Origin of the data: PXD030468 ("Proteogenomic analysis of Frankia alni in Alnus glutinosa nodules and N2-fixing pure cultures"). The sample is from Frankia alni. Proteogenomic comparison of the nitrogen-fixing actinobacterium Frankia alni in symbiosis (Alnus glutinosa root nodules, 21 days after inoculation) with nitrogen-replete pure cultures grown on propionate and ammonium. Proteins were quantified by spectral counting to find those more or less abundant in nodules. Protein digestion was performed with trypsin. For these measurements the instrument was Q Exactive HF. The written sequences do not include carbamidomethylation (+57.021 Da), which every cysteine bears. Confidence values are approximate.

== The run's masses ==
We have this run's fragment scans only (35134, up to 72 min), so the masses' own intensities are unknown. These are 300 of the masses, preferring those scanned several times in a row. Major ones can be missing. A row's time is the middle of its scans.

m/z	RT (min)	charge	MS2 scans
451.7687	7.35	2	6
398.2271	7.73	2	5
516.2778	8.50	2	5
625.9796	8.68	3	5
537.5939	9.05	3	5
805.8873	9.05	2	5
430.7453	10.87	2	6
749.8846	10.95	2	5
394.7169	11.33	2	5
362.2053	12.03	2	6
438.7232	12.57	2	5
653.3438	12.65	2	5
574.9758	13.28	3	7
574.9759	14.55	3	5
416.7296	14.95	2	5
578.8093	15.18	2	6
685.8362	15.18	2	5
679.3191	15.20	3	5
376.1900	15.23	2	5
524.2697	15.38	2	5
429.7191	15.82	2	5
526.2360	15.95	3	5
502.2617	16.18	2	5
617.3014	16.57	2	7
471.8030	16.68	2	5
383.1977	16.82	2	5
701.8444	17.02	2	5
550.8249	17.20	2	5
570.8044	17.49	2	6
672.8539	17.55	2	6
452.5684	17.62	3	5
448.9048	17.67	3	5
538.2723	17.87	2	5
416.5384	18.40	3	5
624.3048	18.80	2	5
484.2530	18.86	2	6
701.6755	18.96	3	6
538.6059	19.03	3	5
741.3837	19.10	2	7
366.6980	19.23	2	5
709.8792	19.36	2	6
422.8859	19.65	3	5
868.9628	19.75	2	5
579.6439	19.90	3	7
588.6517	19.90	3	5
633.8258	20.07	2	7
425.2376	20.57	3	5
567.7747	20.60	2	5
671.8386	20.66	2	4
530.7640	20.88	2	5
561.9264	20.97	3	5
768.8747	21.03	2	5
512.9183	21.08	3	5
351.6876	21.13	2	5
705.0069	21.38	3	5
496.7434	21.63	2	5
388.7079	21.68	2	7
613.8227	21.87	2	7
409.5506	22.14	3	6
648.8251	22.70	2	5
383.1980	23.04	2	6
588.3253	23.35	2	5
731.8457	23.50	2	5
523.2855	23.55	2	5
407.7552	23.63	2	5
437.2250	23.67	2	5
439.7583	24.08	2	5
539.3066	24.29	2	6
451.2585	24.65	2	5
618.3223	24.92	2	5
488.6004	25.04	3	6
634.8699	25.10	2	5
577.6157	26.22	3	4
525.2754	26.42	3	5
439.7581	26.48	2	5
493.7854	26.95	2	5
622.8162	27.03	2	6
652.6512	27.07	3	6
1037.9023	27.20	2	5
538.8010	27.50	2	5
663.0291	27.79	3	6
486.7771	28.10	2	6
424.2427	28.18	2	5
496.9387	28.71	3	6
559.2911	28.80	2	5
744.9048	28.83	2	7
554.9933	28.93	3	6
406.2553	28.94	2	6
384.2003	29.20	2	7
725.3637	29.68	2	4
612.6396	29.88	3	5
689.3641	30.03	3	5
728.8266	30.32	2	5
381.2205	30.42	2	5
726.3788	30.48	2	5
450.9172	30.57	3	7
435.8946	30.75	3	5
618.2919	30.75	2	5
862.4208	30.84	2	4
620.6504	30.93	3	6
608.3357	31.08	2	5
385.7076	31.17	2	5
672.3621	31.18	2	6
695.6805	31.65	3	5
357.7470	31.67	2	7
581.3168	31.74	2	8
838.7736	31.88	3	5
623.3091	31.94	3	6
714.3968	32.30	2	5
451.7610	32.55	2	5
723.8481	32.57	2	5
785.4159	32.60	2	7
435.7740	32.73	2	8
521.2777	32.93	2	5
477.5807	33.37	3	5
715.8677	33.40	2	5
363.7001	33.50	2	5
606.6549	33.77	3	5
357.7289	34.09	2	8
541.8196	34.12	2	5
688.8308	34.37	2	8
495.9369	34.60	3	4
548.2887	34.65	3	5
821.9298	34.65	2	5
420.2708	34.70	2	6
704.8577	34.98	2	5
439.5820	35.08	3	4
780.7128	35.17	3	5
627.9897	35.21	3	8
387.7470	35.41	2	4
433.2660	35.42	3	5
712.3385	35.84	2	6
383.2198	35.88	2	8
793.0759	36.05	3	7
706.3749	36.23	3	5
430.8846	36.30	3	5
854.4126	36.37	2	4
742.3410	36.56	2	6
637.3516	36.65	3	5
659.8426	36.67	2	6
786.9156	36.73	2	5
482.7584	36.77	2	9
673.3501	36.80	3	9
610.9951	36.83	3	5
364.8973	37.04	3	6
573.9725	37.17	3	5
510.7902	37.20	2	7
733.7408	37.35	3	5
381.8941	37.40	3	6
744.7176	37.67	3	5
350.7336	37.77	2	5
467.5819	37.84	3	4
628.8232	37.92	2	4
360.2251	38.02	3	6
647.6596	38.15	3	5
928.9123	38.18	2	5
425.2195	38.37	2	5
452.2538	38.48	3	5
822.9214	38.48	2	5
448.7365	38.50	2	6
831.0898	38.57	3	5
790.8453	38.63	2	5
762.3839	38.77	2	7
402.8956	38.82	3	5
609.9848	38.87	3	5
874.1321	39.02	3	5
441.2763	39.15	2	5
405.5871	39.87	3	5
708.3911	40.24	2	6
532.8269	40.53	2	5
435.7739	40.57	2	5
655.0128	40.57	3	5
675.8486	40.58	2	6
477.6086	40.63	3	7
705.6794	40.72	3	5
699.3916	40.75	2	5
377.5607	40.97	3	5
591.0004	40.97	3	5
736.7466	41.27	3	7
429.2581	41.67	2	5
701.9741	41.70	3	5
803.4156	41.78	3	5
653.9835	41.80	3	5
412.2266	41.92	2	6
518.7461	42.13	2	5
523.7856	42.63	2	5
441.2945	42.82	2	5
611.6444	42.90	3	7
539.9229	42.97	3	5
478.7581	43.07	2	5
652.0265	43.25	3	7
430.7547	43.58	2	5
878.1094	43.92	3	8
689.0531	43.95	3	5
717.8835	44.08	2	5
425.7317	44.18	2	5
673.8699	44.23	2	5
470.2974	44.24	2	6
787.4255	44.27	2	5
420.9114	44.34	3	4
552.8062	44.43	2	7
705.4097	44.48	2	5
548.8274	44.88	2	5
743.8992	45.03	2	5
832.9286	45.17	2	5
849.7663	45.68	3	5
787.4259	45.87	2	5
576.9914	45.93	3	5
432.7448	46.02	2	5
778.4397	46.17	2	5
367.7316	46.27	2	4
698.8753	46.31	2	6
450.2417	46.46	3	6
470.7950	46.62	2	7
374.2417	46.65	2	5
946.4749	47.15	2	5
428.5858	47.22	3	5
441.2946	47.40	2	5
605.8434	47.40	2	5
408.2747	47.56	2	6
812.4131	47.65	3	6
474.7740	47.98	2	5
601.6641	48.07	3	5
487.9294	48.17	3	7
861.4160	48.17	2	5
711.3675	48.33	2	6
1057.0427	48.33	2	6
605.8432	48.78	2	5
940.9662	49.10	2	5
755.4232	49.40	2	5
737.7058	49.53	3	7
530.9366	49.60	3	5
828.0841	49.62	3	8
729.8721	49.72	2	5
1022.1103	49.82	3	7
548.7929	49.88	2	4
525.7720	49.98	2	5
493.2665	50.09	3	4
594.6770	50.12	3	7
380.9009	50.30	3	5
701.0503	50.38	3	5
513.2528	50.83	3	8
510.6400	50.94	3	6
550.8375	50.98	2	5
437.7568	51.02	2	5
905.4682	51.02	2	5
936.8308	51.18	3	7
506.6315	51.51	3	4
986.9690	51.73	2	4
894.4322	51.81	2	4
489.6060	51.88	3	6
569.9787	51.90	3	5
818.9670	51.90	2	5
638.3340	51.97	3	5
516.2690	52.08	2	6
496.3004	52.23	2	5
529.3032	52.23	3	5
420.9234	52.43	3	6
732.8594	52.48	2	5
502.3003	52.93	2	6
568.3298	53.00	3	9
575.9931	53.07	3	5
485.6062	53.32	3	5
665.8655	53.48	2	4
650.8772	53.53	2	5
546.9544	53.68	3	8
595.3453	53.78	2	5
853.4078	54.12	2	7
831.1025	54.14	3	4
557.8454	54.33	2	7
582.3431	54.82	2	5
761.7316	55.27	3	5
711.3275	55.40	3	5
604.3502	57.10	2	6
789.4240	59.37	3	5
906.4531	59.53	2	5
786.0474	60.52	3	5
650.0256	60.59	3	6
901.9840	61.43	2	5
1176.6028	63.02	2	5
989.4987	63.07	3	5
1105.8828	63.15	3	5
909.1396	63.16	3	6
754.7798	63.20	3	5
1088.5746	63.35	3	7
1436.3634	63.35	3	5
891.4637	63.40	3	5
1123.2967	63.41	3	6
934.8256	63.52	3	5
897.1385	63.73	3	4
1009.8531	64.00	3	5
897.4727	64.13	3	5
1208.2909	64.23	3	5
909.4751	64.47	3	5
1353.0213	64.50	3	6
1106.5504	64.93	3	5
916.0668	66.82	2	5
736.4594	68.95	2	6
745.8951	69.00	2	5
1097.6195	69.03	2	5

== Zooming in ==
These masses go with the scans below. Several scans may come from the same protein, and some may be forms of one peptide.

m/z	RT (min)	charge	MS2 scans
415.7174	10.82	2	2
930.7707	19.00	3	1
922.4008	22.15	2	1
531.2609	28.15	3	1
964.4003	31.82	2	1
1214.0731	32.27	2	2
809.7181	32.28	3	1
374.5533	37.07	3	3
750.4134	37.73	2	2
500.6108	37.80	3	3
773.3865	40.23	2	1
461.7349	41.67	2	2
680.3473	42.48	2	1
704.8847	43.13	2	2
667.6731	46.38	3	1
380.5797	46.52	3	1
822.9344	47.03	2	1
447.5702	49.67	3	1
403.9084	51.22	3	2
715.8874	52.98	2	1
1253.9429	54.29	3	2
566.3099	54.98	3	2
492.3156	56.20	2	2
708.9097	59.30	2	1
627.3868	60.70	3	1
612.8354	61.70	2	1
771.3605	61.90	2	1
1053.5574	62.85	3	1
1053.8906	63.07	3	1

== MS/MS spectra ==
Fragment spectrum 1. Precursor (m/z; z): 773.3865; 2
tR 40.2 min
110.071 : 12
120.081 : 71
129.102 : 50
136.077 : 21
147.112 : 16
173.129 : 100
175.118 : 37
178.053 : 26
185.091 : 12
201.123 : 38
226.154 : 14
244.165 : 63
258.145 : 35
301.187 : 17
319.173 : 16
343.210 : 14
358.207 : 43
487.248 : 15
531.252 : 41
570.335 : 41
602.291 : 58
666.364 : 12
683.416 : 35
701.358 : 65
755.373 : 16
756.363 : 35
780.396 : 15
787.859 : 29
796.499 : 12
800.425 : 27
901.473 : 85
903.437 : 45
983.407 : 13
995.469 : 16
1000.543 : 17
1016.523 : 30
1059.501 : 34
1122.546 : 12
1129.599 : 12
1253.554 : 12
Match: LDTSEVTVVAPDSGR
P(correct): 90%
Protein: Ribose-phosphate pyrophosphokinase (prs, Q0RCC1)
Annotation:
y1 175.118
a2 201.123
y3 319.173
y5 531.252
y6 602.291
y7 701.358
y8 800.425
y9 901.473
y10 1000.543

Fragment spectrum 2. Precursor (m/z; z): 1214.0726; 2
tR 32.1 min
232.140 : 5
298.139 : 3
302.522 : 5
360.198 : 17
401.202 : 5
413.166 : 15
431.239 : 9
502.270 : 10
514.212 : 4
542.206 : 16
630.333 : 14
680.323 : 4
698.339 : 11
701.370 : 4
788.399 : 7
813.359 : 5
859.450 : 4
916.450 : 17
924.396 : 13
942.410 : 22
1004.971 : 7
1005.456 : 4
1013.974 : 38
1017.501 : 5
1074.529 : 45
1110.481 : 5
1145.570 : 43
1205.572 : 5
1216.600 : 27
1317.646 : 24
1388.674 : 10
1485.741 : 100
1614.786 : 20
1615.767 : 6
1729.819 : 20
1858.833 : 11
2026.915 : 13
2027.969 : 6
Match: LGETPAEDEPATAAGTGASAGAAAGAGR
P(correct): 99%
Protein: SUF system FeS cluster assembly SufBD core domain-containing protein (FRAAL4562, Q0RH30)
Annotation:
y2 232.140
int PAE 298.139
y4 360.198
b4 401.202
int PAED 413.166
y5 431.239
y6 502.270
int PAEDE 542.206
y8 630.333
b7-H2O 680.323
b7 698.339
y9 701.370
y10 788.399
b8 813.359
y11 859.450
y12 916.450
b9-H2O 924.396
b9 942.410
y24-H2O(2+) 1004.971
y24-NH3(2+) 1005.456
y24(2+) 1013.974
y13 1017.501
y14 1074.529
b11 1110.481
y15 1145.570
p-NH3(2+) 1205.572
y16 1216.600
y17 1317.646
y18 1388.674
y19 1485.741
y20 1614.786
y21 1729.819
y22 1858.833
y24 2026.915

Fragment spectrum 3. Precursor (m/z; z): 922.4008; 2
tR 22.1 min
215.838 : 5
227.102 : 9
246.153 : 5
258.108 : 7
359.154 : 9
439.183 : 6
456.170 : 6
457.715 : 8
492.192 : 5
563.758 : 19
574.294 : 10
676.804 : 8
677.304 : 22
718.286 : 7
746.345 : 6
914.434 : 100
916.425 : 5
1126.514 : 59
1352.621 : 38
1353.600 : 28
Match: SSTTDPEPDPAGDEAQAR
P(correct): 90%
Protein: RNA helicase (deaD, Q0RTL3)
Annotation:
int PE 227.102
y2 246.153
b3-H2O 258.108
b4-H2O 359.154
int DPEP 439.183
y9(2+) 457.715
b5 492.192
y11(2+) 563.758
y5 574.294
y13(2+) 676.804
b7 718.286
y7 746.345
y9 914.434
y11 1126.514
y13 1352.621

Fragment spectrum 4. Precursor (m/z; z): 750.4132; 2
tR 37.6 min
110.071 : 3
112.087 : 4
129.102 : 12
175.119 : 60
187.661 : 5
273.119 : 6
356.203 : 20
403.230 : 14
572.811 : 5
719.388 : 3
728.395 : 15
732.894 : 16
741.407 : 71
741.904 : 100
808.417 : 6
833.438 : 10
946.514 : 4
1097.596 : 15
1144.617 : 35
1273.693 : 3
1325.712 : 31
Match: QARPTISLTELDR
P(correct): 90%
Protein: AAA family Cell division control ATPase (Partial match) (FRAAL5516, Q0REG1)
Annotation:
Imm-R-NH3 112.087
y1 175.119
y2-NH3 273.119
b3 356.203
y3 403.230
y10(2+) 572.811
y6-H2O 728.395
p-H2O(2+) 741.407
p-NH3(2+) 741.904
y7 833.438
y8 946.514
b10 1097.596
y10 1144.617
b12 1325.712

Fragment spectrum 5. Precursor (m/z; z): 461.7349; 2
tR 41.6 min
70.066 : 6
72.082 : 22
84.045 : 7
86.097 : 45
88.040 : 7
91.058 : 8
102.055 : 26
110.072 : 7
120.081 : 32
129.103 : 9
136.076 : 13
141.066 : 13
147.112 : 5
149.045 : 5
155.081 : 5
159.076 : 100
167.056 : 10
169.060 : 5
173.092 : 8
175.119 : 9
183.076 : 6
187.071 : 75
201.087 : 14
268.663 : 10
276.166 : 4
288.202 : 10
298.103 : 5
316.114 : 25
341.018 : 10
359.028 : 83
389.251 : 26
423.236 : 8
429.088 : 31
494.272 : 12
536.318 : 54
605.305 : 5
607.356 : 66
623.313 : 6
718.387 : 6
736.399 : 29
Match: DAEAFTRI
P(correct): 99%
Protein: AAA family Cell division control ATPase (Partial match) (FRAAL5516, Q0REG1)
Annotation:
Imm-E-H2O 84.045
Imm-L/I 86.097
a1 88.040
Imm-E 102.055
Imm-F 120.081
a2 159.076
b2-H2O 169.060
int AE-CO 173.092
int AE-H2O 183.076
b2 187.071
int AE 201.087
y4(2+) 268.663
y2 288.202
b3-H2O 298.103
b3 316.114
y3 389.251
y4 536.318
y5 607.356
y6-H2O 718.387
y6 736.399

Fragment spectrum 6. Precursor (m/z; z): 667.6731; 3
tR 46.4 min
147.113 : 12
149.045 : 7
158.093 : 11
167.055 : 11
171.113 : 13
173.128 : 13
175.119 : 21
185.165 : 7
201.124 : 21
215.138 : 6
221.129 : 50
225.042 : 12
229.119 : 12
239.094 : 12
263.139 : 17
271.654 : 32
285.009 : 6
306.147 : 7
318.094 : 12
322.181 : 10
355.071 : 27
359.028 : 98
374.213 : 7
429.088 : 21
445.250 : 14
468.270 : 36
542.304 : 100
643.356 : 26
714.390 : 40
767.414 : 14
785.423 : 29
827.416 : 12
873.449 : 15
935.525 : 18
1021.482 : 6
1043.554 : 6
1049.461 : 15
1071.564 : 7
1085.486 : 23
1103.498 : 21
Match: MKIDANLSDDLAATPAGAAR
P(correct): 90%
Protein: N5,N10-methylenetetrahydromethanopterin reductase-related protein (FRAAL4774, Q0RGH2)
Annotation:
y1-NH3 158.093
int LS-CO 173.128
y1 175.119
int LS 201.124
int ID 229.119
y6-NH3(2+) 263.139
y6(2+) 271.654
int SDD 318.094
y7(2+) 322.181
y4 374.213
y5 445.250
y6 542.304
y7 643.356
y8 714.390
y9-H2O 767.414
y9 785.423
b8 873.449
b10-H2O 1085.486
b10 1103.498

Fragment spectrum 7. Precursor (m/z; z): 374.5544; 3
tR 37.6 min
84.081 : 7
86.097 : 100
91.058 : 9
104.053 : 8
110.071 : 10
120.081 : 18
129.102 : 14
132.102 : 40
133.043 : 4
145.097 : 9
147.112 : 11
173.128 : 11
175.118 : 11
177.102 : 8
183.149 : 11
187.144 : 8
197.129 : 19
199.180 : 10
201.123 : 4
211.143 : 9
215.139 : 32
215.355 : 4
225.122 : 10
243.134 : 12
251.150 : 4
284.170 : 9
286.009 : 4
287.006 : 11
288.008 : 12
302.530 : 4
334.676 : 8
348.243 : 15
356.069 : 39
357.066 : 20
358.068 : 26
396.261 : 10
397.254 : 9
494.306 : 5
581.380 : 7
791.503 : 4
Match: LGCPLAIIHK
P(correct): 98%
Protein: Ribose-phosphate pyrophosphokinase (prs, Q0RCC1)
Annotation:
Imm-K-NH3 84.081
Imm-L/I 86.097
Imm-H 110.071
y1-H2O 129.102
Imm-C(cam) 133.043
y1 147.112
y2 284.170
y7(2+) 396.261
y3 397.254
y5 581.380
y7 791.503

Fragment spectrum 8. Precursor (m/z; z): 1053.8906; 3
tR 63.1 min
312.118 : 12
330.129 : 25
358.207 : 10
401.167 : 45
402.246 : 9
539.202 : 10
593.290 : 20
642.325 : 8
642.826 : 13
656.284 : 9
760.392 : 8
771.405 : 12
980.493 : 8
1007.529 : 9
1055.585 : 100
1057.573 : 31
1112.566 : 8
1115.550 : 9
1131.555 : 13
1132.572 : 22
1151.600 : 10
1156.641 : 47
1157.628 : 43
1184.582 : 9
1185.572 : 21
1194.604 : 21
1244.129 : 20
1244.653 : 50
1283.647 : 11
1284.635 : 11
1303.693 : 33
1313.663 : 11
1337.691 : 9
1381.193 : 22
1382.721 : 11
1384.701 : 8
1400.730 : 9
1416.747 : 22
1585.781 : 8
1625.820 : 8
Match: VANKEDIDLDAVVAATDLFTPADLSAVVQR via the M+3 peak
P(correct): 90%
Protein: AAA family Cell division control ATPase (Partial match) (FRAAL5516, Q0REG1)
Annotation:
y3 402.246
b12(2+) 642.325
b12(2+) iso1 642.826
b9-H2O 980.493
y10 1055.585
y11 1156.641
b11 1184.582
b12 1283.647
b25-NH3(2+) 1284.635
y12 1303.693
b13 1382.721
b16 1625.820

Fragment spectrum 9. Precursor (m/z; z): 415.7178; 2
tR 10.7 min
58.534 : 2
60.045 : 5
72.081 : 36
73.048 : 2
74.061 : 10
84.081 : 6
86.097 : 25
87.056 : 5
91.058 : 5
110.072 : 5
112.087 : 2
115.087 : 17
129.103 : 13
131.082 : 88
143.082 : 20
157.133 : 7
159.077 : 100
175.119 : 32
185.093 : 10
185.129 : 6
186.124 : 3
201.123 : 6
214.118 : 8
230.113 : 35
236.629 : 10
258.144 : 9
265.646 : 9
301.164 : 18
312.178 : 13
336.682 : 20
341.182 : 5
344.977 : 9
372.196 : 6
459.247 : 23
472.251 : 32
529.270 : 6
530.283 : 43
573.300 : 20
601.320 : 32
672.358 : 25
Match: SAAAAFHR
P(correct): 99%
Protein: AAA family Cell division control ATPase (Partial match) (FRAAL5516, Q0REG1)
Annotation:
a1 60.045
Imm-H 110.072
Imm-R-NH3 112.087
int AA-CO 115.087
a2 131.082
int AA 143.082
b2 159.077
y1 175.119
int AAA 214.118
b3 230.113
y4(2+) 265.646
y5(2+) 301.164
y2 312.178
y6(2+) 336.682
y3 459.247
y4 530.283
y5 601.320
y6 672.358

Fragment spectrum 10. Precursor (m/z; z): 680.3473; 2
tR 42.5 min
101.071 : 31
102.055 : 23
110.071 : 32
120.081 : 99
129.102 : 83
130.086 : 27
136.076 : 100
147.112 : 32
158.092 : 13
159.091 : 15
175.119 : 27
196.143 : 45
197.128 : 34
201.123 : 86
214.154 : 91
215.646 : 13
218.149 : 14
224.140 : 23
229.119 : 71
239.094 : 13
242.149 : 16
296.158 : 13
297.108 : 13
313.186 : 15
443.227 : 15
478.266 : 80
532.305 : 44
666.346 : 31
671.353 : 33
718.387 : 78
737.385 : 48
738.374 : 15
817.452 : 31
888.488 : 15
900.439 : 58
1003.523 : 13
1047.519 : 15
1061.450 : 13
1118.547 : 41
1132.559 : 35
Match: QIAFYASTPAYK
P(correct): 90%
Protein: N5,N10-methylenetetrahydromethanopterin reductase-related protein (FRAAL4774, Q0RGH2)
Annotation:
a1 101.071
Imm-F 120.081
y1-H2O 129.102
y1-NH3 130.086
Imm-Y 136.076
y1 147.112
a2 214.154
b2-H2O 224.140
b2 242.149
b3-NH3 296.158
b3 313.186
b4-NH3 443.227
y4 478.266
y6 666.346
p-H2O(2+) 671.353
y7 737.385
y8 900.439
y9 1047.519
y10 1118.547

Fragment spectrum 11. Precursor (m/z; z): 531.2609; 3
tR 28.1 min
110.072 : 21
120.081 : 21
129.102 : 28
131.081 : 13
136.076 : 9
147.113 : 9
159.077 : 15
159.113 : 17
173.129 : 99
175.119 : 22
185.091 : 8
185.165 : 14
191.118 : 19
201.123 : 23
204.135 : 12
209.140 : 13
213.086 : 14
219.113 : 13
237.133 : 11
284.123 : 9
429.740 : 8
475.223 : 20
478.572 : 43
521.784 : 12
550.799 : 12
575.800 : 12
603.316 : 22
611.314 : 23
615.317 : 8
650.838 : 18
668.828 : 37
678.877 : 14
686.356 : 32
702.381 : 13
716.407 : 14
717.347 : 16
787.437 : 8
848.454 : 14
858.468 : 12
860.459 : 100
Match: no peptide assigned

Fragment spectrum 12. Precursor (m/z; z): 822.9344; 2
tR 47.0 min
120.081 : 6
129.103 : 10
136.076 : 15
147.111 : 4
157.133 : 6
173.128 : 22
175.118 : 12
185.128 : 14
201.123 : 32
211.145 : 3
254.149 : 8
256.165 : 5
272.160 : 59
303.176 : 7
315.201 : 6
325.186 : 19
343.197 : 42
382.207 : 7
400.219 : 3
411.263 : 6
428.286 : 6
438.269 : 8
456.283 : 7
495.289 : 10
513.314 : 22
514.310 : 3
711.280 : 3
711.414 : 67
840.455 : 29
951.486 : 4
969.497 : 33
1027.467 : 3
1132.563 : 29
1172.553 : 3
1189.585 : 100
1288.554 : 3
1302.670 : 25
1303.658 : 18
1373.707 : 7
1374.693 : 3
Match: SLAALGYEEPTPIQR
P(correct): 99%
Protein: RNA helicase (deaD, Q0RTL3)
Annotation:
Imm-Y 136.076
int LA-CO 157.133
a2 173.128
y1 175.118
int LA 185.128
b2 201.123
int PI 211.145
b3-H2O 254.149
int LAA 256.165
b3 272.160
y2 303.176
a4 315.201
b4-H2O 325.186
b4 343.197
a5 428.286
b5-H2O 438.269
b5 456.283
b6-H2O 495.289
y4 513.314
y6 711.414
y7 840.455
y8-H2O 951.486
y8 969.497
b11 1132.563
y10-NH3 1172.553
y10 1189.585
y11 1302.670
y12 1373.707

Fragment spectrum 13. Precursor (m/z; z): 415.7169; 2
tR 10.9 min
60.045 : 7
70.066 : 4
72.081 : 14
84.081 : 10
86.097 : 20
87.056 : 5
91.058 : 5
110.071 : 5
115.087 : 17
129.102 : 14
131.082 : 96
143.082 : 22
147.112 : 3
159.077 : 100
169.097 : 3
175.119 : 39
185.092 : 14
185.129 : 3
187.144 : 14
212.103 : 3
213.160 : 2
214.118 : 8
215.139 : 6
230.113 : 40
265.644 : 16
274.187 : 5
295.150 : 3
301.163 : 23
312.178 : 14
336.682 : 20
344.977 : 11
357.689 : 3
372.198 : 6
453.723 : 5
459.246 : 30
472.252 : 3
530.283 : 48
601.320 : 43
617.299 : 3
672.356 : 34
Same precursor as scan 9 and at about the same time. The peaks in common include that scan's y2, y3, y4, y4(2+), y5, y5(2+), y6 and y6(2+).
Match: SAAAAFHR
P(correct): 99%
Protein: AAA family Cell division control ATPase (Partial match) (FRAAL5516, Q0REG1)
Annotation:
a1 60.045
Imm-H 110.071
int AA-CO 115.087
a2 131.082
int AA 143.082
b2 159.077
y1 175.119
b3-H2O 212.103
int AAA 214.118
b3 230.113
y4(2+) 265.644
y2-NH3 295.150
y5(2+) 301.163
y2 312.178
y6(2+) 336.682
y7(2+) 372.198
y3 459.246
y4 530.283
y5 601.320
y6 672.356

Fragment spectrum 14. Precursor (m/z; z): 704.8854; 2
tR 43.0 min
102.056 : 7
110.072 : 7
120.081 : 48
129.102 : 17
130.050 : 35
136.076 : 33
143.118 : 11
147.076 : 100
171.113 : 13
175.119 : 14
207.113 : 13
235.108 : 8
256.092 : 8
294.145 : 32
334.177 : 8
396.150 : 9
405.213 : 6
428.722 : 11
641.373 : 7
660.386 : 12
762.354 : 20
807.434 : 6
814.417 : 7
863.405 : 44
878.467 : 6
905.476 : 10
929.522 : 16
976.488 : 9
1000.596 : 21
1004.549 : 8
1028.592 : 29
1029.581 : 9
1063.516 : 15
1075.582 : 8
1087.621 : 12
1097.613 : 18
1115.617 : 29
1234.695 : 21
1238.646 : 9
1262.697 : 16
Match: VAYAVRPTAVSFQ
P(correct): 99%
Protein: Pyridoxamine 5'-phosphate oxidase N-terminal domain-containing protein (FRAAL1619, Q0RQA2)
Annotation:
Imm-F 120.081
y1-NH3 130.050
Imm-Y 136.076
a2 143.118
y1 147.076
b2 171.113
int AY-CO 207.113
int AY 235.108
y2 294.145
b3 334.177
b4 405.213
b6 660.386
y8 905.476
b9 929.522
a10 1000.596
y9 1004.549
b10 1028.592
y10 1075.582
a11 1087.621
b11-H2O 1097.613
b11 1115.617
a12 1234.695
y11 1238.646
b12 1262.697

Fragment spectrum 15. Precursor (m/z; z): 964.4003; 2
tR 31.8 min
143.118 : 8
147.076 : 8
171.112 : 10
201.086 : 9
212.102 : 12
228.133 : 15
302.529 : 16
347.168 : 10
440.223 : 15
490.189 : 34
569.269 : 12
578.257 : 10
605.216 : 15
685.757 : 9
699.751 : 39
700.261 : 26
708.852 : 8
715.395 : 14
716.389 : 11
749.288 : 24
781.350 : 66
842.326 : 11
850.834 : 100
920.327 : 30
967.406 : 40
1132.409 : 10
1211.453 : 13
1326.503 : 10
Match: LNPGGYDDEGEPDEHVGQ
P(correct): 90%
Protein: UDP-glucose 4-epimerase (galE, Q0RDT8)
Annotation:
y1 147.076
int NP 212.102
b2 228.133
y4 440.223
int PGGYD 490.189
y5 569.269
int PDEHV 578.257
int PGGYDD 605.216
y7 781.350
y16-NH3(2+) 842.326
y16(2+) 850.834
y9 967.406
y12 1326.503

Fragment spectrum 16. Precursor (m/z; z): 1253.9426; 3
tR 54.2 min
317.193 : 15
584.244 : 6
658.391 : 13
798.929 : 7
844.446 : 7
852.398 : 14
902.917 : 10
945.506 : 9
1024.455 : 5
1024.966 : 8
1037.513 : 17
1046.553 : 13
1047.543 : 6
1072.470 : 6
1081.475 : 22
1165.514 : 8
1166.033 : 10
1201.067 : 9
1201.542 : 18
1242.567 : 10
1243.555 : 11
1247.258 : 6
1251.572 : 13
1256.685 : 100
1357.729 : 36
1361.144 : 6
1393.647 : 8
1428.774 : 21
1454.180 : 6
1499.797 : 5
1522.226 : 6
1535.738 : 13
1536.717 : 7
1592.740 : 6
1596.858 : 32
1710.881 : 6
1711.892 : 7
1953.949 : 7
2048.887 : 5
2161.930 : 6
Match: AADGTWLHGKPGSDAAGPDGGENPAATPLTTADLLDAAR via the M+2 peak
P(correct): 90%
Protein: AAA family Cell division control ATPase (Partial match) (FRAAL5516, Q0REG1)
Annotation:
y3 317.193
b6-H2O 584.244
y6 658.391
y16(2+) 798.929
y8 844.446
b8 852.398
b19(2+) 902.917
y9 945.506
b22(2+) 1024.455
b10 1037.513
y10 1046.553
b23-H2O(2+) 1072.470
b23(2+) 1081.475
b25(2+) 1165.514
b26(2+) 1201.067
b27-H2O(2+) 1242.567
p-H2O(3+) 1247.258
b27(2+) 1251.572
y12 1256.685
y13 1357.729
y29(2+) 1361.144
b14 1393.647
y14 1428.774
y15 1499.797
y32(2+) 1522.226
b16 1535.738
b17 1592.740
y16 1596.858
y17 1710.881
y17 iso1 1711.892
y20 1953.949
b23 2161.930

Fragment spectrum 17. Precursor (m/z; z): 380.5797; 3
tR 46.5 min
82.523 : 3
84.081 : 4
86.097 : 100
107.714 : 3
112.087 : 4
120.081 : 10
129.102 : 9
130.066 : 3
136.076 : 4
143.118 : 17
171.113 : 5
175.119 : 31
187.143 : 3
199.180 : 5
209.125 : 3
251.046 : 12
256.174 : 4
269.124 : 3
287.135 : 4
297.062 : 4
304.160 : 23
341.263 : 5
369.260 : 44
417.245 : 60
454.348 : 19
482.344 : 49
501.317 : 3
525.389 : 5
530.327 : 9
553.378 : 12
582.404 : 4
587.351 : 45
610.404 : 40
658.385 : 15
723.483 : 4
Match: RVLLAGLLER
P(correct): 99%
Protein: AAA family Cell division control ATPase (Partial match) (FRAAL5516, Q0REG1)
Annotation:
Imm-L/I 86.097
Imm-R-NH3 112.087
b2-NH3(2+) 120.081
int GL-CO 143.118
int GL 171.113
y1 175.119
y3(2+) 209.125
b2 256.174
y2-NH3 287.135
y2 304.160
a3 341.263
b3 369.260
y3 417.245
a4 454.348
b4 482.344
y4 530.327
b5 553.378
a6 582.404
y5 587.351
b6 610.404
y6 658.385
b7 723.483

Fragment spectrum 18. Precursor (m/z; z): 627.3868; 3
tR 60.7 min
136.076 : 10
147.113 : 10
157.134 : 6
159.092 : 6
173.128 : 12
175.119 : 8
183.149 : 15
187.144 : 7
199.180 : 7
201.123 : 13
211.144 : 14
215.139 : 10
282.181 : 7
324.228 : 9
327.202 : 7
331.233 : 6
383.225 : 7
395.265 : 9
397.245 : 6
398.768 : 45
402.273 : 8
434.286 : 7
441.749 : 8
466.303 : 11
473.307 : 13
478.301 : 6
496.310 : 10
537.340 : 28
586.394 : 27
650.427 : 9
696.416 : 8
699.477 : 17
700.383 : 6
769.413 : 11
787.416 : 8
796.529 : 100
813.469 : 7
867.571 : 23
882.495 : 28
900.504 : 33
Match: IDKITELSIAPLLAAAIK
P(correct): 99%
Protein: Ribose-phosphate pyrophosphokinase (prs, Q0RCC1)
Annotation:
y1 147.113
int PL-CO 183.149
int IT-CO 187.144
a2 201.123
int PL 211.144
int IT 215.139
int IAP 282.181
int PLL 324.228
int LAAA 327.202
y3 331.233
int IAPL 395.265
y8(2+) 398.768
y4 402.273
y9(2+) 434.286
b8-H2O(2+) 441.749
int PLLAA 466.303
y5 473.307
int PLLAAA 537.340
y6 586.394
y7 699.477
b6 700.383
y8 796.529
b7 813.469
y9 867.571
b8-H2O 882.495
b8 900.504

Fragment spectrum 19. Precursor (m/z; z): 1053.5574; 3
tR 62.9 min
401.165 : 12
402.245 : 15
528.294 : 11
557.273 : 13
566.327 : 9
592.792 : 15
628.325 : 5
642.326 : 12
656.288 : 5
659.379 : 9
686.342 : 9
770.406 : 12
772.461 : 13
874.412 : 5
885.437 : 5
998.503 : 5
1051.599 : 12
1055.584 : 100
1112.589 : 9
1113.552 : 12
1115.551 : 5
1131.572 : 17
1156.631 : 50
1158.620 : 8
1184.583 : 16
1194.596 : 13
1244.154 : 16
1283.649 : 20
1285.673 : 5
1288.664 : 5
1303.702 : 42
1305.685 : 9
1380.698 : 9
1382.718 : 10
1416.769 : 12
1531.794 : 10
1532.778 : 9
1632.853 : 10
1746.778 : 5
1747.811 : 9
Match: VANKEDIDLDAVVAATDLFTPADLSAVVQR via the M+2 peak
P(correct): 99%
Protein: AAA family Cell division control ATPase (Partial match) (FRAAL5516, Q0REG1)
Annotation:
y3 402.245
y10(2+) 528.294
b10(2+) 557.273
b11(2+) 592.792
b12(2+) 642.326
y6 659.379
b7 770.406
y7 772.461
b8 885.437
b9 998.503
y10 1055.584
b10 1113.552
y11 1156.631
b11 1184.583
b12 1283.649
y12-H2O 1285.673
y12 1303.702
b13 1382.718
y13 1416.769
y14 1531.794
y15 1632.853

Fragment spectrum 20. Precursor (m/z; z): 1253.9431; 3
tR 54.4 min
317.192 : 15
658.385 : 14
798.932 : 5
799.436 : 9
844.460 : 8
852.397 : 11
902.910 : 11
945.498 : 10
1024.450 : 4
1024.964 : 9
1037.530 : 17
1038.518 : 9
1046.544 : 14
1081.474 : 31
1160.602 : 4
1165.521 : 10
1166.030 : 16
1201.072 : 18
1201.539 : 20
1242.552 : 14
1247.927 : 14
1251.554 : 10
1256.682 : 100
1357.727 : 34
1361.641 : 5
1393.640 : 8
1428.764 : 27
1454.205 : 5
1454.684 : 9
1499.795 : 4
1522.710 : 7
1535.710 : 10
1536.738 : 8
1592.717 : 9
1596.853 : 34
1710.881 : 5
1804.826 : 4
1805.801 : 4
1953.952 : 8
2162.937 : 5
Match: AADGTWLHGKPGSDAAGPDGGENPAATPLTTADLLDAAR via the M+2 peak
P(correct): 65%
Next best: AADGTWLHGKPGSDAAGPDGGEN[Deamidated]PAATPLTTADLLDAAR via the M+1 peak (confidence 25%)
A deamidated peptide is hard to tell from a heavier isotope of the unmodified one.
Protein: AAA family Cell division control ATPase (Partial match) (FRAAL5516, Q0REG1)
Annotation (first sequence):
y3 317.192
y6 658.385
y16(2+) 798.932
y16(2+) iso1 799.436
y8 844.460
b8 852.397
b19(2+) 902.910
y9 945.498
b22(2+) 1024.450
y10 1046.544
b23(2+) 1081.474
b25(2+) 1165.521
b25(2+) iso1 1166.030
b27-H2O(2+) 1242.552
b27(2+) 1251.554
y12 1256.682
y13 1357.727
b14 1393.640
y14 1428.764
y15 1499.795
b16 1535.710
b17 1592.717
y16 1596.853
y17 1710.881
b19 1804.826
y20 1953.952

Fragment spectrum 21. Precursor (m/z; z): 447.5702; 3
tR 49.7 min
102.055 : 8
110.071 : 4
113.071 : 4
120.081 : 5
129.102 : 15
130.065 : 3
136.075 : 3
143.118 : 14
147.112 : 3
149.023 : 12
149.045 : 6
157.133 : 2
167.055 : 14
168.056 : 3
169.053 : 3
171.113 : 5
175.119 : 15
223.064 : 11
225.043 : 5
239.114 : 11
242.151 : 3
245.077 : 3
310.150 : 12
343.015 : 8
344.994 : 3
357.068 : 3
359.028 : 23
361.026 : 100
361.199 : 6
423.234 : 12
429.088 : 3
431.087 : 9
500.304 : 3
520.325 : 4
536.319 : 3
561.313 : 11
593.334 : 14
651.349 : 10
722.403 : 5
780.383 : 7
Match: THALLDELSWR
P(correct): 99%
Protein: Tyrosine--tRNA ligase (tyrS, Q0RCE1)
Annotation:
Imm-E 102.055
Imm-H 110.071
y1 175.119
b2 239.114
b3 310.150
y2 361.199
b4 423.234
b5 536.319
y4 561.313
b6 651.349
b7 780.383

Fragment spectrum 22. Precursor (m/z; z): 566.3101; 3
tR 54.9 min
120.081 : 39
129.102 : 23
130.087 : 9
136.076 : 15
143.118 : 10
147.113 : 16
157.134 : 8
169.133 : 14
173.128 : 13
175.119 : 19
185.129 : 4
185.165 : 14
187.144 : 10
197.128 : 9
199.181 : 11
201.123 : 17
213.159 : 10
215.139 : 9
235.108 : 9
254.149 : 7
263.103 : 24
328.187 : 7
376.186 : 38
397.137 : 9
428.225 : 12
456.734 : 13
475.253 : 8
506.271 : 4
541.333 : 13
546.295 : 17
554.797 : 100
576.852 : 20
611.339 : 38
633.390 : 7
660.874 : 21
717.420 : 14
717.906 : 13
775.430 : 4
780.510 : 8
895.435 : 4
Match: FDLVLPVGPPDASGRR via the M+1 peak
P(correct): 99%
Protein: AAA family Cell division control ATPase (Partial match) (FRAAL5516, Q0REG1)
Annotation:
Imm-F 120.081
int PV-CO 169.133
y1 175.119
int LV-CO 185.165
int PV 197.128
int LV 213.159
a2 235.108
int PVG 254.149
b2 263.103
int DLV 328.187
b3 376.186
y8(2+) 428.225
y9(2+) 456.734
b4 475.253
y10(2+) 506.271
y11(2+) 554.797
y12(2+) 611.339
y13(2+) 660.874
y14(2+) 717.420
y9-NH3 895.435

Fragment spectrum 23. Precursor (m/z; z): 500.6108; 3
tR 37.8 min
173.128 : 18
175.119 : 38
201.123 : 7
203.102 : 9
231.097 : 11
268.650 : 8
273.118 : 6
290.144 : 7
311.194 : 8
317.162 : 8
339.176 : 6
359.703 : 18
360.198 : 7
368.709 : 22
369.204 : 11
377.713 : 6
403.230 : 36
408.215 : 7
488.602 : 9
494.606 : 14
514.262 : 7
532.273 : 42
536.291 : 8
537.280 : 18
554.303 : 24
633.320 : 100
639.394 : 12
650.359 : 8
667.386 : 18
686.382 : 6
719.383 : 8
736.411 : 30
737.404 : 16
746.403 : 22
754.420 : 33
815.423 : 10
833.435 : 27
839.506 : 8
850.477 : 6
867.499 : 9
Same neutral mass as scan 4, in a different charge state and at about the same time. Recurring here: that scan's y1, y3 and y7.
Match: QARPTISLTELDR
P(correct): 99%
Protein: AAA family Cell division control ATPase (Partial match) (FRAAL5516, Q0REG1)
Annotation:
int IS-CO 173.128
y1 175.119
int IS 201.123
int TE-CO 203.102
int TE 231.097
b5-H2O(2+) 268.650
y2-NH3 273.118
y2 290.144
y5(2+) 317.162
b3-NH3 339.176
b7-H2O(2+) 368.709
b7(2+) 377.713
y3 403.230
y7-H2O(2+) 408.215
p-H2O(3+) 494.606
y4-H2O 514.262
y4 532.273
b5-H2O 536.291
b5-NH3 537.280
b5 554.303
y5 633.320
a6 639.394
b6-NH3 650.359
b6 667.386
y12(2+) 686.382
b7-H2O 736.411
y6 746.403
b7 754.420
y7-H2O 815.423
y7 833.435
a8 839.506
b8-NH3 850.477
b8 867.499

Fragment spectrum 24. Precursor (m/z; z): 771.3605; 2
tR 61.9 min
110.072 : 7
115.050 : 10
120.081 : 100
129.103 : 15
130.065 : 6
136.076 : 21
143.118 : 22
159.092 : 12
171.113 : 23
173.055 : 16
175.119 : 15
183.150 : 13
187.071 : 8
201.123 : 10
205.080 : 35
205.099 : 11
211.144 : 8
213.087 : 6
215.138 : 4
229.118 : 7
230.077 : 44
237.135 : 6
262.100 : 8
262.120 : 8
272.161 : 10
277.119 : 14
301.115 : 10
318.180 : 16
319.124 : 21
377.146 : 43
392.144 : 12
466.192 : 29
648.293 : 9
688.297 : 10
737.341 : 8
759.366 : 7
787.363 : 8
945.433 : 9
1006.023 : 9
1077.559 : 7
Match: AVFEDGSVTGLFGGDA
P(correct): 90%
Protein: Ribose-phosphate pyrophosphokinase (prs, Q0RCC1)
Annotation:
int GG 115.050
Imm-F 120.081
a2 143.118
b2 171.113
int DG 173.055
y2-H2O 187.071
int VT 201.123
y2 205.080
int FG 205.099
int GGD 230.077
y3 262.100
int FGG 262.120
int TGL 272.161
int FE 277.119
y4-H2O 301.115
b3 318.180
y4 319.124
int FGGD 377.146
int FED 392.144
y5 466.192
b7-H2O 688.297
y8 737.341
b8-H2O 787.363
b10-H2O 945.433

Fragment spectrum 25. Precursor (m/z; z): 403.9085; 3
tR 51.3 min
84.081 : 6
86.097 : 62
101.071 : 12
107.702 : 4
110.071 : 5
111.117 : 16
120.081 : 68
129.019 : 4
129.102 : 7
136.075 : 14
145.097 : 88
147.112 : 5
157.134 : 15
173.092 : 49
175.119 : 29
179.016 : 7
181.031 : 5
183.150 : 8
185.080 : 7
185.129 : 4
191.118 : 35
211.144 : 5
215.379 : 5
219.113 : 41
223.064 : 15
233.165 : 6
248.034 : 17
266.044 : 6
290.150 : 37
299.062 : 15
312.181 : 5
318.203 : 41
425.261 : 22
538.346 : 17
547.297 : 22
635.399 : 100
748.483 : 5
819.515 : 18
Match: TAAFALPLLHR
P(correct): 98%
Protein: RNA helicase (deaD, Q0RTL3)
Annotation:
Imm-L/I 86.097
Imm-H 110.071
Imm-F 120.081
a2 145.097
int AL-CO 157.134
b2 173.092
y1 175.119
int LP-CO 183.150
int AL 185.129
int AF-CO 191.118
int LP 211.144
int AF 219.113
int AAF 290.150
y2 312.181
y5(2+) 318.203
y3 425.261
y4 538.346
y5 635.399
y6 748.483
y7 819.515

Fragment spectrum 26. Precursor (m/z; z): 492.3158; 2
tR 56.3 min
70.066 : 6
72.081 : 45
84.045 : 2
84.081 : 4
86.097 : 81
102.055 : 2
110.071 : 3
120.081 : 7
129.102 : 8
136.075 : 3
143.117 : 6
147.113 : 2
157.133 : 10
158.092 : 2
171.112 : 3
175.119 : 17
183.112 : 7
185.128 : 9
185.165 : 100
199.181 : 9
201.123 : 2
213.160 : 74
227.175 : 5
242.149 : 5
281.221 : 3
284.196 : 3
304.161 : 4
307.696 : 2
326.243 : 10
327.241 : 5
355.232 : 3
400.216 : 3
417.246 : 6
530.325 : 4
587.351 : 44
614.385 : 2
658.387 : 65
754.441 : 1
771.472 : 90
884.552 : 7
Against scan 17, the neutral mass is about 156.10 Da lighter. The peaks in common include scan 17's y1, y2, y3, y4, y5 and y6. Shifted by that mass: that scan's b3 to 213.160 (b2 here), b4 to 326.243 (b3 here).
Match: VLLAGLLER
P(correct): 99%
Protein: AAA family Cell division control ATPase (Partial match) (FRAAL5516, Q0REG1)
Annotation:
Imm-V 72.081
Imm-E-H2O 84.045
Imm-L/I 86.097
Imm-E 102.055
int GL-CO 143.117
int LA-CO 157.133
y1-NH3 158.092
int GL 171.112
y1 175.119
int LA 185.128
a2 185.165
int LL-CO 199.181
b2 213.160
int LL 227.175
int LAG 242.149
int GLL 284.196
y2 304.161
b3 326.243
int LLAG 355.232
y3-NH3 400.216
y3 417.246
y4 530.325
y5 587.351
y6 658.387
y7-NH3 754.441
y7 771.472
y8 884.552

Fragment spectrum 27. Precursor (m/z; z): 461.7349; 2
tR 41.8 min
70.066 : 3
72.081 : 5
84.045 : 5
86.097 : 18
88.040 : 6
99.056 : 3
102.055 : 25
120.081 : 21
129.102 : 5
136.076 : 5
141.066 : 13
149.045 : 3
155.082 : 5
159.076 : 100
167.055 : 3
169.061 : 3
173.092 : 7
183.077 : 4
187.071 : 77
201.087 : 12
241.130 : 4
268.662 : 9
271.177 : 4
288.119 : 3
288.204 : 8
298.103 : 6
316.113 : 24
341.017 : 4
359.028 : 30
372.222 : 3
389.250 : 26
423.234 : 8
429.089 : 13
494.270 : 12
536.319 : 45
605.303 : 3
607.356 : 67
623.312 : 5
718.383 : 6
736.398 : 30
Same precursor as scan 5 and at about the same time. Shared peaks include scan 5's b2, b3, y2, y3, y4, y4(2+), y5 and y6.
Match: DAEAFTRI
P(correct): 99%
Protein: AAA family Cell division control ATPase (Partial match) (FRAAL5516, Q0REG1)
Annotation:
Imm-E-H2O 84.045
Imm-L/I 86.097
a1 88.040
Imm-E 102.055
Imm-F 120.081
a2 159.076
b2-H2O 169.061
int AE-CO 173.092
int AE-H2O 183.077
b2 187.071
int AE 201.087
y4(2+) 268.662
y2-NH3 271.177
a3 288.119
y2 288.204
b3-H2O 298.103
b3 316.113
y3-NH3 372.222
y3 389.250
y4 536.319
y5 607.356
y6-H2O 718.383
y6 736.398

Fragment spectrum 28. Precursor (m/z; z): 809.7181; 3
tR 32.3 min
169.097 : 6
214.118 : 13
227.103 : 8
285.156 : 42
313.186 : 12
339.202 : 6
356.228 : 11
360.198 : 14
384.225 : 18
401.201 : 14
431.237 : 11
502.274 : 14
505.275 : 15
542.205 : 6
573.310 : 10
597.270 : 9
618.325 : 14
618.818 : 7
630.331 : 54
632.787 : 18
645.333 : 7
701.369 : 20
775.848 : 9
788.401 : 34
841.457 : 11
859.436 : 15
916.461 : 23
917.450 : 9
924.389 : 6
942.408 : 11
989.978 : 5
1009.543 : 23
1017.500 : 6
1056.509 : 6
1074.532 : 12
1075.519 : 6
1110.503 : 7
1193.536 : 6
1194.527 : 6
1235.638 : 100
Same neutral mass as scan 2, at another charge and at about the same time. Shared peaks include scan 2's y6, y8, y9, y10, y11, y12, y13 and y14.
Match: LGETPAEDEPATAAGTGASAGAAAGAGR
P(correct): 99%
Protein: SUF system FeS cluster assembly SufBD core domain-containing protein (FRAAL4562, Q0RH30)
Annotation:
int PA 169.097
int AAA 214.118
int EP 227.103
y4 360.198
b4 401.201
y5 431.237
y6 502.274
int PAEDE 542.205
y7 573.310
y8 630.331
y9 701.369
y10 788.401
y11 859.436
y12 916.461
b9-H2O 924.389
b9 942.408
y13 1017.500
y14-H2O 1056.509
y14 1074.532
b11 1110.503
b12-H2O 1193.536

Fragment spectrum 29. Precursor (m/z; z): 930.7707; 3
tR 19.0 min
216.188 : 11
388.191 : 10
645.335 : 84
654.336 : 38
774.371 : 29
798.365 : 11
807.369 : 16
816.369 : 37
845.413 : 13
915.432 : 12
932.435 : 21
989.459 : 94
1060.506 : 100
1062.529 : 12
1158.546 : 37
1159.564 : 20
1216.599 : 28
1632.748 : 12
Match: SSGRPGSAGSAGSVGSGGSAGVAGSAEPSGSAAR
P(correct): 90%
Protein: Dihydrolipoamide acetyltransferase component of pyruvate dehydrogenase complex (FRAAL3226, Q0RKT5)
Annotation:
b4 388.191
y7 645.335
y8 774.371
b21-H2O(2+) 807.369
b21(2+) 816.369
y9 845.413
b11 915.432
y10 932.435
y11 989.459
y12 1060.506
b14 1158.546
y13 1159.564
y14 1216.599
y20 1632.748

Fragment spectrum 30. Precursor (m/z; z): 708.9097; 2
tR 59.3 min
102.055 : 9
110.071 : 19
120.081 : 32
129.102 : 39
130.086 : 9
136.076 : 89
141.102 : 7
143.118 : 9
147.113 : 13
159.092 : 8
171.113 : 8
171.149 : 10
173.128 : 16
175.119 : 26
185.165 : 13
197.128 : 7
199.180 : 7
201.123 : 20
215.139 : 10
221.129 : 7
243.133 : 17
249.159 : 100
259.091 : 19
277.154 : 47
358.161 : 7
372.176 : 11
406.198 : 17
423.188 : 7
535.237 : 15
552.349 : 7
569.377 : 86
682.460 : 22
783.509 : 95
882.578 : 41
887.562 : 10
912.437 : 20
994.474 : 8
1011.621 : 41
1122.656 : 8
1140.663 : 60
Match: YLEEVTLPALLR
P(correct): 99%
Protein: N5,N10-methylenetetrahydromethanopterin reductase-related protein (FRAAL4774, Q0RGH2)
Annotation:
Imm-E 102.055
Imm-Y 136.076
int VT-CO 173.128
y1 175.119
int TL-H2O 197.128
int VT 201.123
int TL 215.139
int LE 243.133
a2 249.159
int EE 259.091
b2 277.154
int EEV 358.161
int LEE 372.176
b3 406.198
b4 535.237
y5-NH3 552.349
y5 569.377
y6 682.460
y7 783.509
y8 882.578
y9 1011.621
y10-H2O 1122.656
y10 1140.663

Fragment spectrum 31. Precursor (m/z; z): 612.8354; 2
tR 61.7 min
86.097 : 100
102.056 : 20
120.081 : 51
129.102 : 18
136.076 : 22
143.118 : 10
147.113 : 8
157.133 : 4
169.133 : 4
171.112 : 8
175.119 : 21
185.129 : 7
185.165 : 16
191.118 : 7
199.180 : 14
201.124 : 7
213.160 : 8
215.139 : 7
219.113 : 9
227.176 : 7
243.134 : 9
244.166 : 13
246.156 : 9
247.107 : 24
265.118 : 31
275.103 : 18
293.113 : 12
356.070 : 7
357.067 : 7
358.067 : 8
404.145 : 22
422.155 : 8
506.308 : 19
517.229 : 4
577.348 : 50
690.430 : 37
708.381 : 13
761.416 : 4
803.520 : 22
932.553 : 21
Match: EYELLAFLAR
P(correct): 99%
Protein: Two-component system response regulator (FRAAL6583, Q0RBI0)
Annotation:
Imm-L/I 86.097
a1 102.056
Imm-F 120.081
Imm-Y 136.076
int LA-CO 157.133
y1 175.119
int LA 185.129
int AF-CO 191.118
int LL-CO 199.180
int EL-CO 215.139
int AF 219.113
int LL 227.176
int EL 243.134
y2 246.156
a2 265.118
b2-H2O 275.103
b2 293.113
b3-H2O 404.145
b3 422.155
y4 506.308
b4-H2O 517.229
y5 577.348
y6 690.430
y7 803.520
y8 932.553

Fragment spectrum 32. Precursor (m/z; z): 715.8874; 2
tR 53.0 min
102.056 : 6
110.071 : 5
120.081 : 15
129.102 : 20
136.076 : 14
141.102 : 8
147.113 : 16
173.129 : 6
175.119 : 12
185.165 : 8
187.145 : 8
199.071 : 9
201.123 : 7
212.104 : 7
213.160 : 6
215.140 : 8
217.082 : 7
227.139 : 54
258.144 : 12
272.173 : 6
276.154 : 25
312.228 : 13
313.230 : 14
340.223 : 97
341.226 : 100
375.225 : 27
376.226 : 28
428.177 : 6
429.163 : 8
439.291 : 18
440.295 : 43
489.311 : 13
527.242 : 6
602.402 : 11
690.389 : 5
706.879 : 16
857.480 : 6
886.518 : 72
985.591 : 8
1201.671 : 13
Match: QTSEVPVIMLTGR
P(correct): 90%
Protein: Two-component system response regulator (FRAAL6583, Q0RBI0)
Annotation:
Imm-E 102.056
y1 175.119
b2-H2O 212.104
b4-H2O 428.177
b4-NH3 429.163
b5-H2O 527.242
y6 690.389
p-H2O(2+) 706.879
y8 886.518
y9 985.591
y11 1201.671

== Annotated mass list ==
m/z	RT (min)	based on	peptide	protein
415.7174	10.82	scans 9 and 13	SAAAAFHR	AAA family Cell division control ATPase (Partial match) (Q0REG1)
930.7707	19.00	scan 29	SSGRPGSAGSAGSVGSGGSAGVAGSAEPSGSAAR	Dihydrolipoamide acetyltransferase component of pyruvate dehydrogenase complex (Q0RKT5)
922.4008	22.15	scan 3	SSTTDPEPDPAGDEAQAR	deaD
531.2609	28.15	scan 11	unlabelled	-
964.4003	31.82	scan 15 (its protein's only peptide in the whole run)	LNPGGYDDEGEPDEHVGQ	galE (rests on one peptide)
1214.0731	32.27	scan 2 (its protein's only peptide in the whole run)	LGETPAEDEPATAAGTGASAGAAAGAGR	SUF system FeS cluster assembly SufBD core domain-containing protein (Q0RH30) (rests on one peptide)
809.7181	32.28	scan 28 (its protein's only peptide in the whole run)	LGETPAEDEPATAAGTGASAGAAAGAGR	SUF system FeS cluster assembly SufBD core domain-containing protein (Q0RH30) (rests on one peptide)
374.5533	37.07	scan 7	LGCPLAIIHK	prs
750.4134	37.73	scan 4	QARPTISLTELDR	AAA family Cell division control ATPase (Partial match) (Q0REG1)
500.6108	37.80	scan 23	QARPTISLTELDR	AAA family Cell division control ATPase (Partial match) (Q0REG1)
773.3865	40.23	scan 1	LDTSEVTVVAPDSGR	prs
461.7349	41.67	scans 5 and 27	DAEAFTRI	AAA family Cell division control ATPase (Partial match) (Q0REG1)
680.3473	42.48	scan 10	QIAFYASTPAYK	N5,N10-methylenetetrahydromethanopterin reductase-related protein (Q0RGH2)
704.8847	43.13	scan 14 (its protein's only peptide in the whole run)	VAYAVRPTAVSFQ	Pyridoxamine 5'-phosphate oxidase N-terminal domain-containing protein (Q0RQA2) (rests on one peptide)
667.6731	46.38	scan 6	MKIDANLSDDLAATPAGAAR	N5,N10-methylenetetrahydromethanopterin reductase-related protein (Q0RGH2)
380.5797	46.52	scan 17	RVLLAGLLER	AAA family Cell division control ATPase (Partial match) (Q0REG1)
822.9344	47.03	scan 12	SLAALGYEEPTPIQR	deaD
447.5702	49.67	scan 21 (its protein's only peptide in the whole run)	THALLDELSWR	tyrS (rests on one peptide)
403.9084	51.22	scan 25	TAAFALPLLHR	deaD
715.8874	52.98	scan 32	QTSEVPVIMLTGR	Two-component system response regulator (Q0RBI0)
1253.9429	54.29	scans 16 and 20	AADGTWLHGKPGSDAAGPDGGENPAATPLTTADLLDAAR via the M+2 peak	AAA family Cell division control ATPase (Partial match) (Q0REG1)
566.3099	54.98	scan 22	FDLVLPVGPPDASGRR via the M+1 peak	AAA family Cell division control ATPase (Partial match) (Q0REG1)
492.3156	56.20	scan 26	VLLAGLLER	AAA family Cell division control ATPase (Partial match) (Q0REG1)
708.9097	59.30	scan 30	YLEEVTLPALLR	N5,N10-methylenetetrahydromethanopterin reductase-related protein (Q0RGH2)
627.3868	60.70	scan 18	IDKITELSIAPLLAAAIK	prs
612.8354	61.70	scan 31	EYELLAFLAR	Two-component system response regulator (Q0RBI0)
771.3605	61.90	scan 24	AVFEDGSVTGLFGGDA	prs
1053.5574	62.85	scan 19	VANKEDIDLDAVVAATDLFTPADLSAVVQR via the M+2 peak	AAA family Cell division control ATPase (Partial match) (Q0REG1)
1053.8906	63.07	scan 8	VANKEDIDLDAVVAATDLFTPADLSAVVQR via the M+3 peak	AAA family Cell division control ATPase (Partial match) (Q0REG1)

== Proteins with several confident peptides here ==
- Scans 1, 7, 18 and 24: 4 peptides of Ribose-phosphate pyrophosphokinase (prs, Q0RCC1). These scans cover residues 166-180, 191-200 and 291-324 of its 324 residues.
- Scans 3, 12 and 25: 3 peptides of RNA helicase (deaD, Q0RTL3). These scans cover residues 2-19, 71-85 and 108-118 of its 608 residues.
- Scans 4, 5, 8, 9, 13, 16, 17, 19, 20, 22, 23, 26 and 27: 8 peptides of AAA family Cell division control ATPase (Partial match) (FRAAL5516, Q0REG1). These scans cover residues 322-436 and 440-447 of its 447 residues.
- Scans 6, 10 and 30: 3 peptides of N5,N10-methylenetetrahydromethanopterin reductase-related protein (FRAAL4774, Q0RGH2). These scans cover residues 1-20, 189-200 and 240-251 of its 335 residues.
- Scans 31 and 32: 2 peptides of Two-component system response regulator (FRAAL6583, Q0RBI0). These scans cover residues 42-54 and 135-144 of its 203 residues.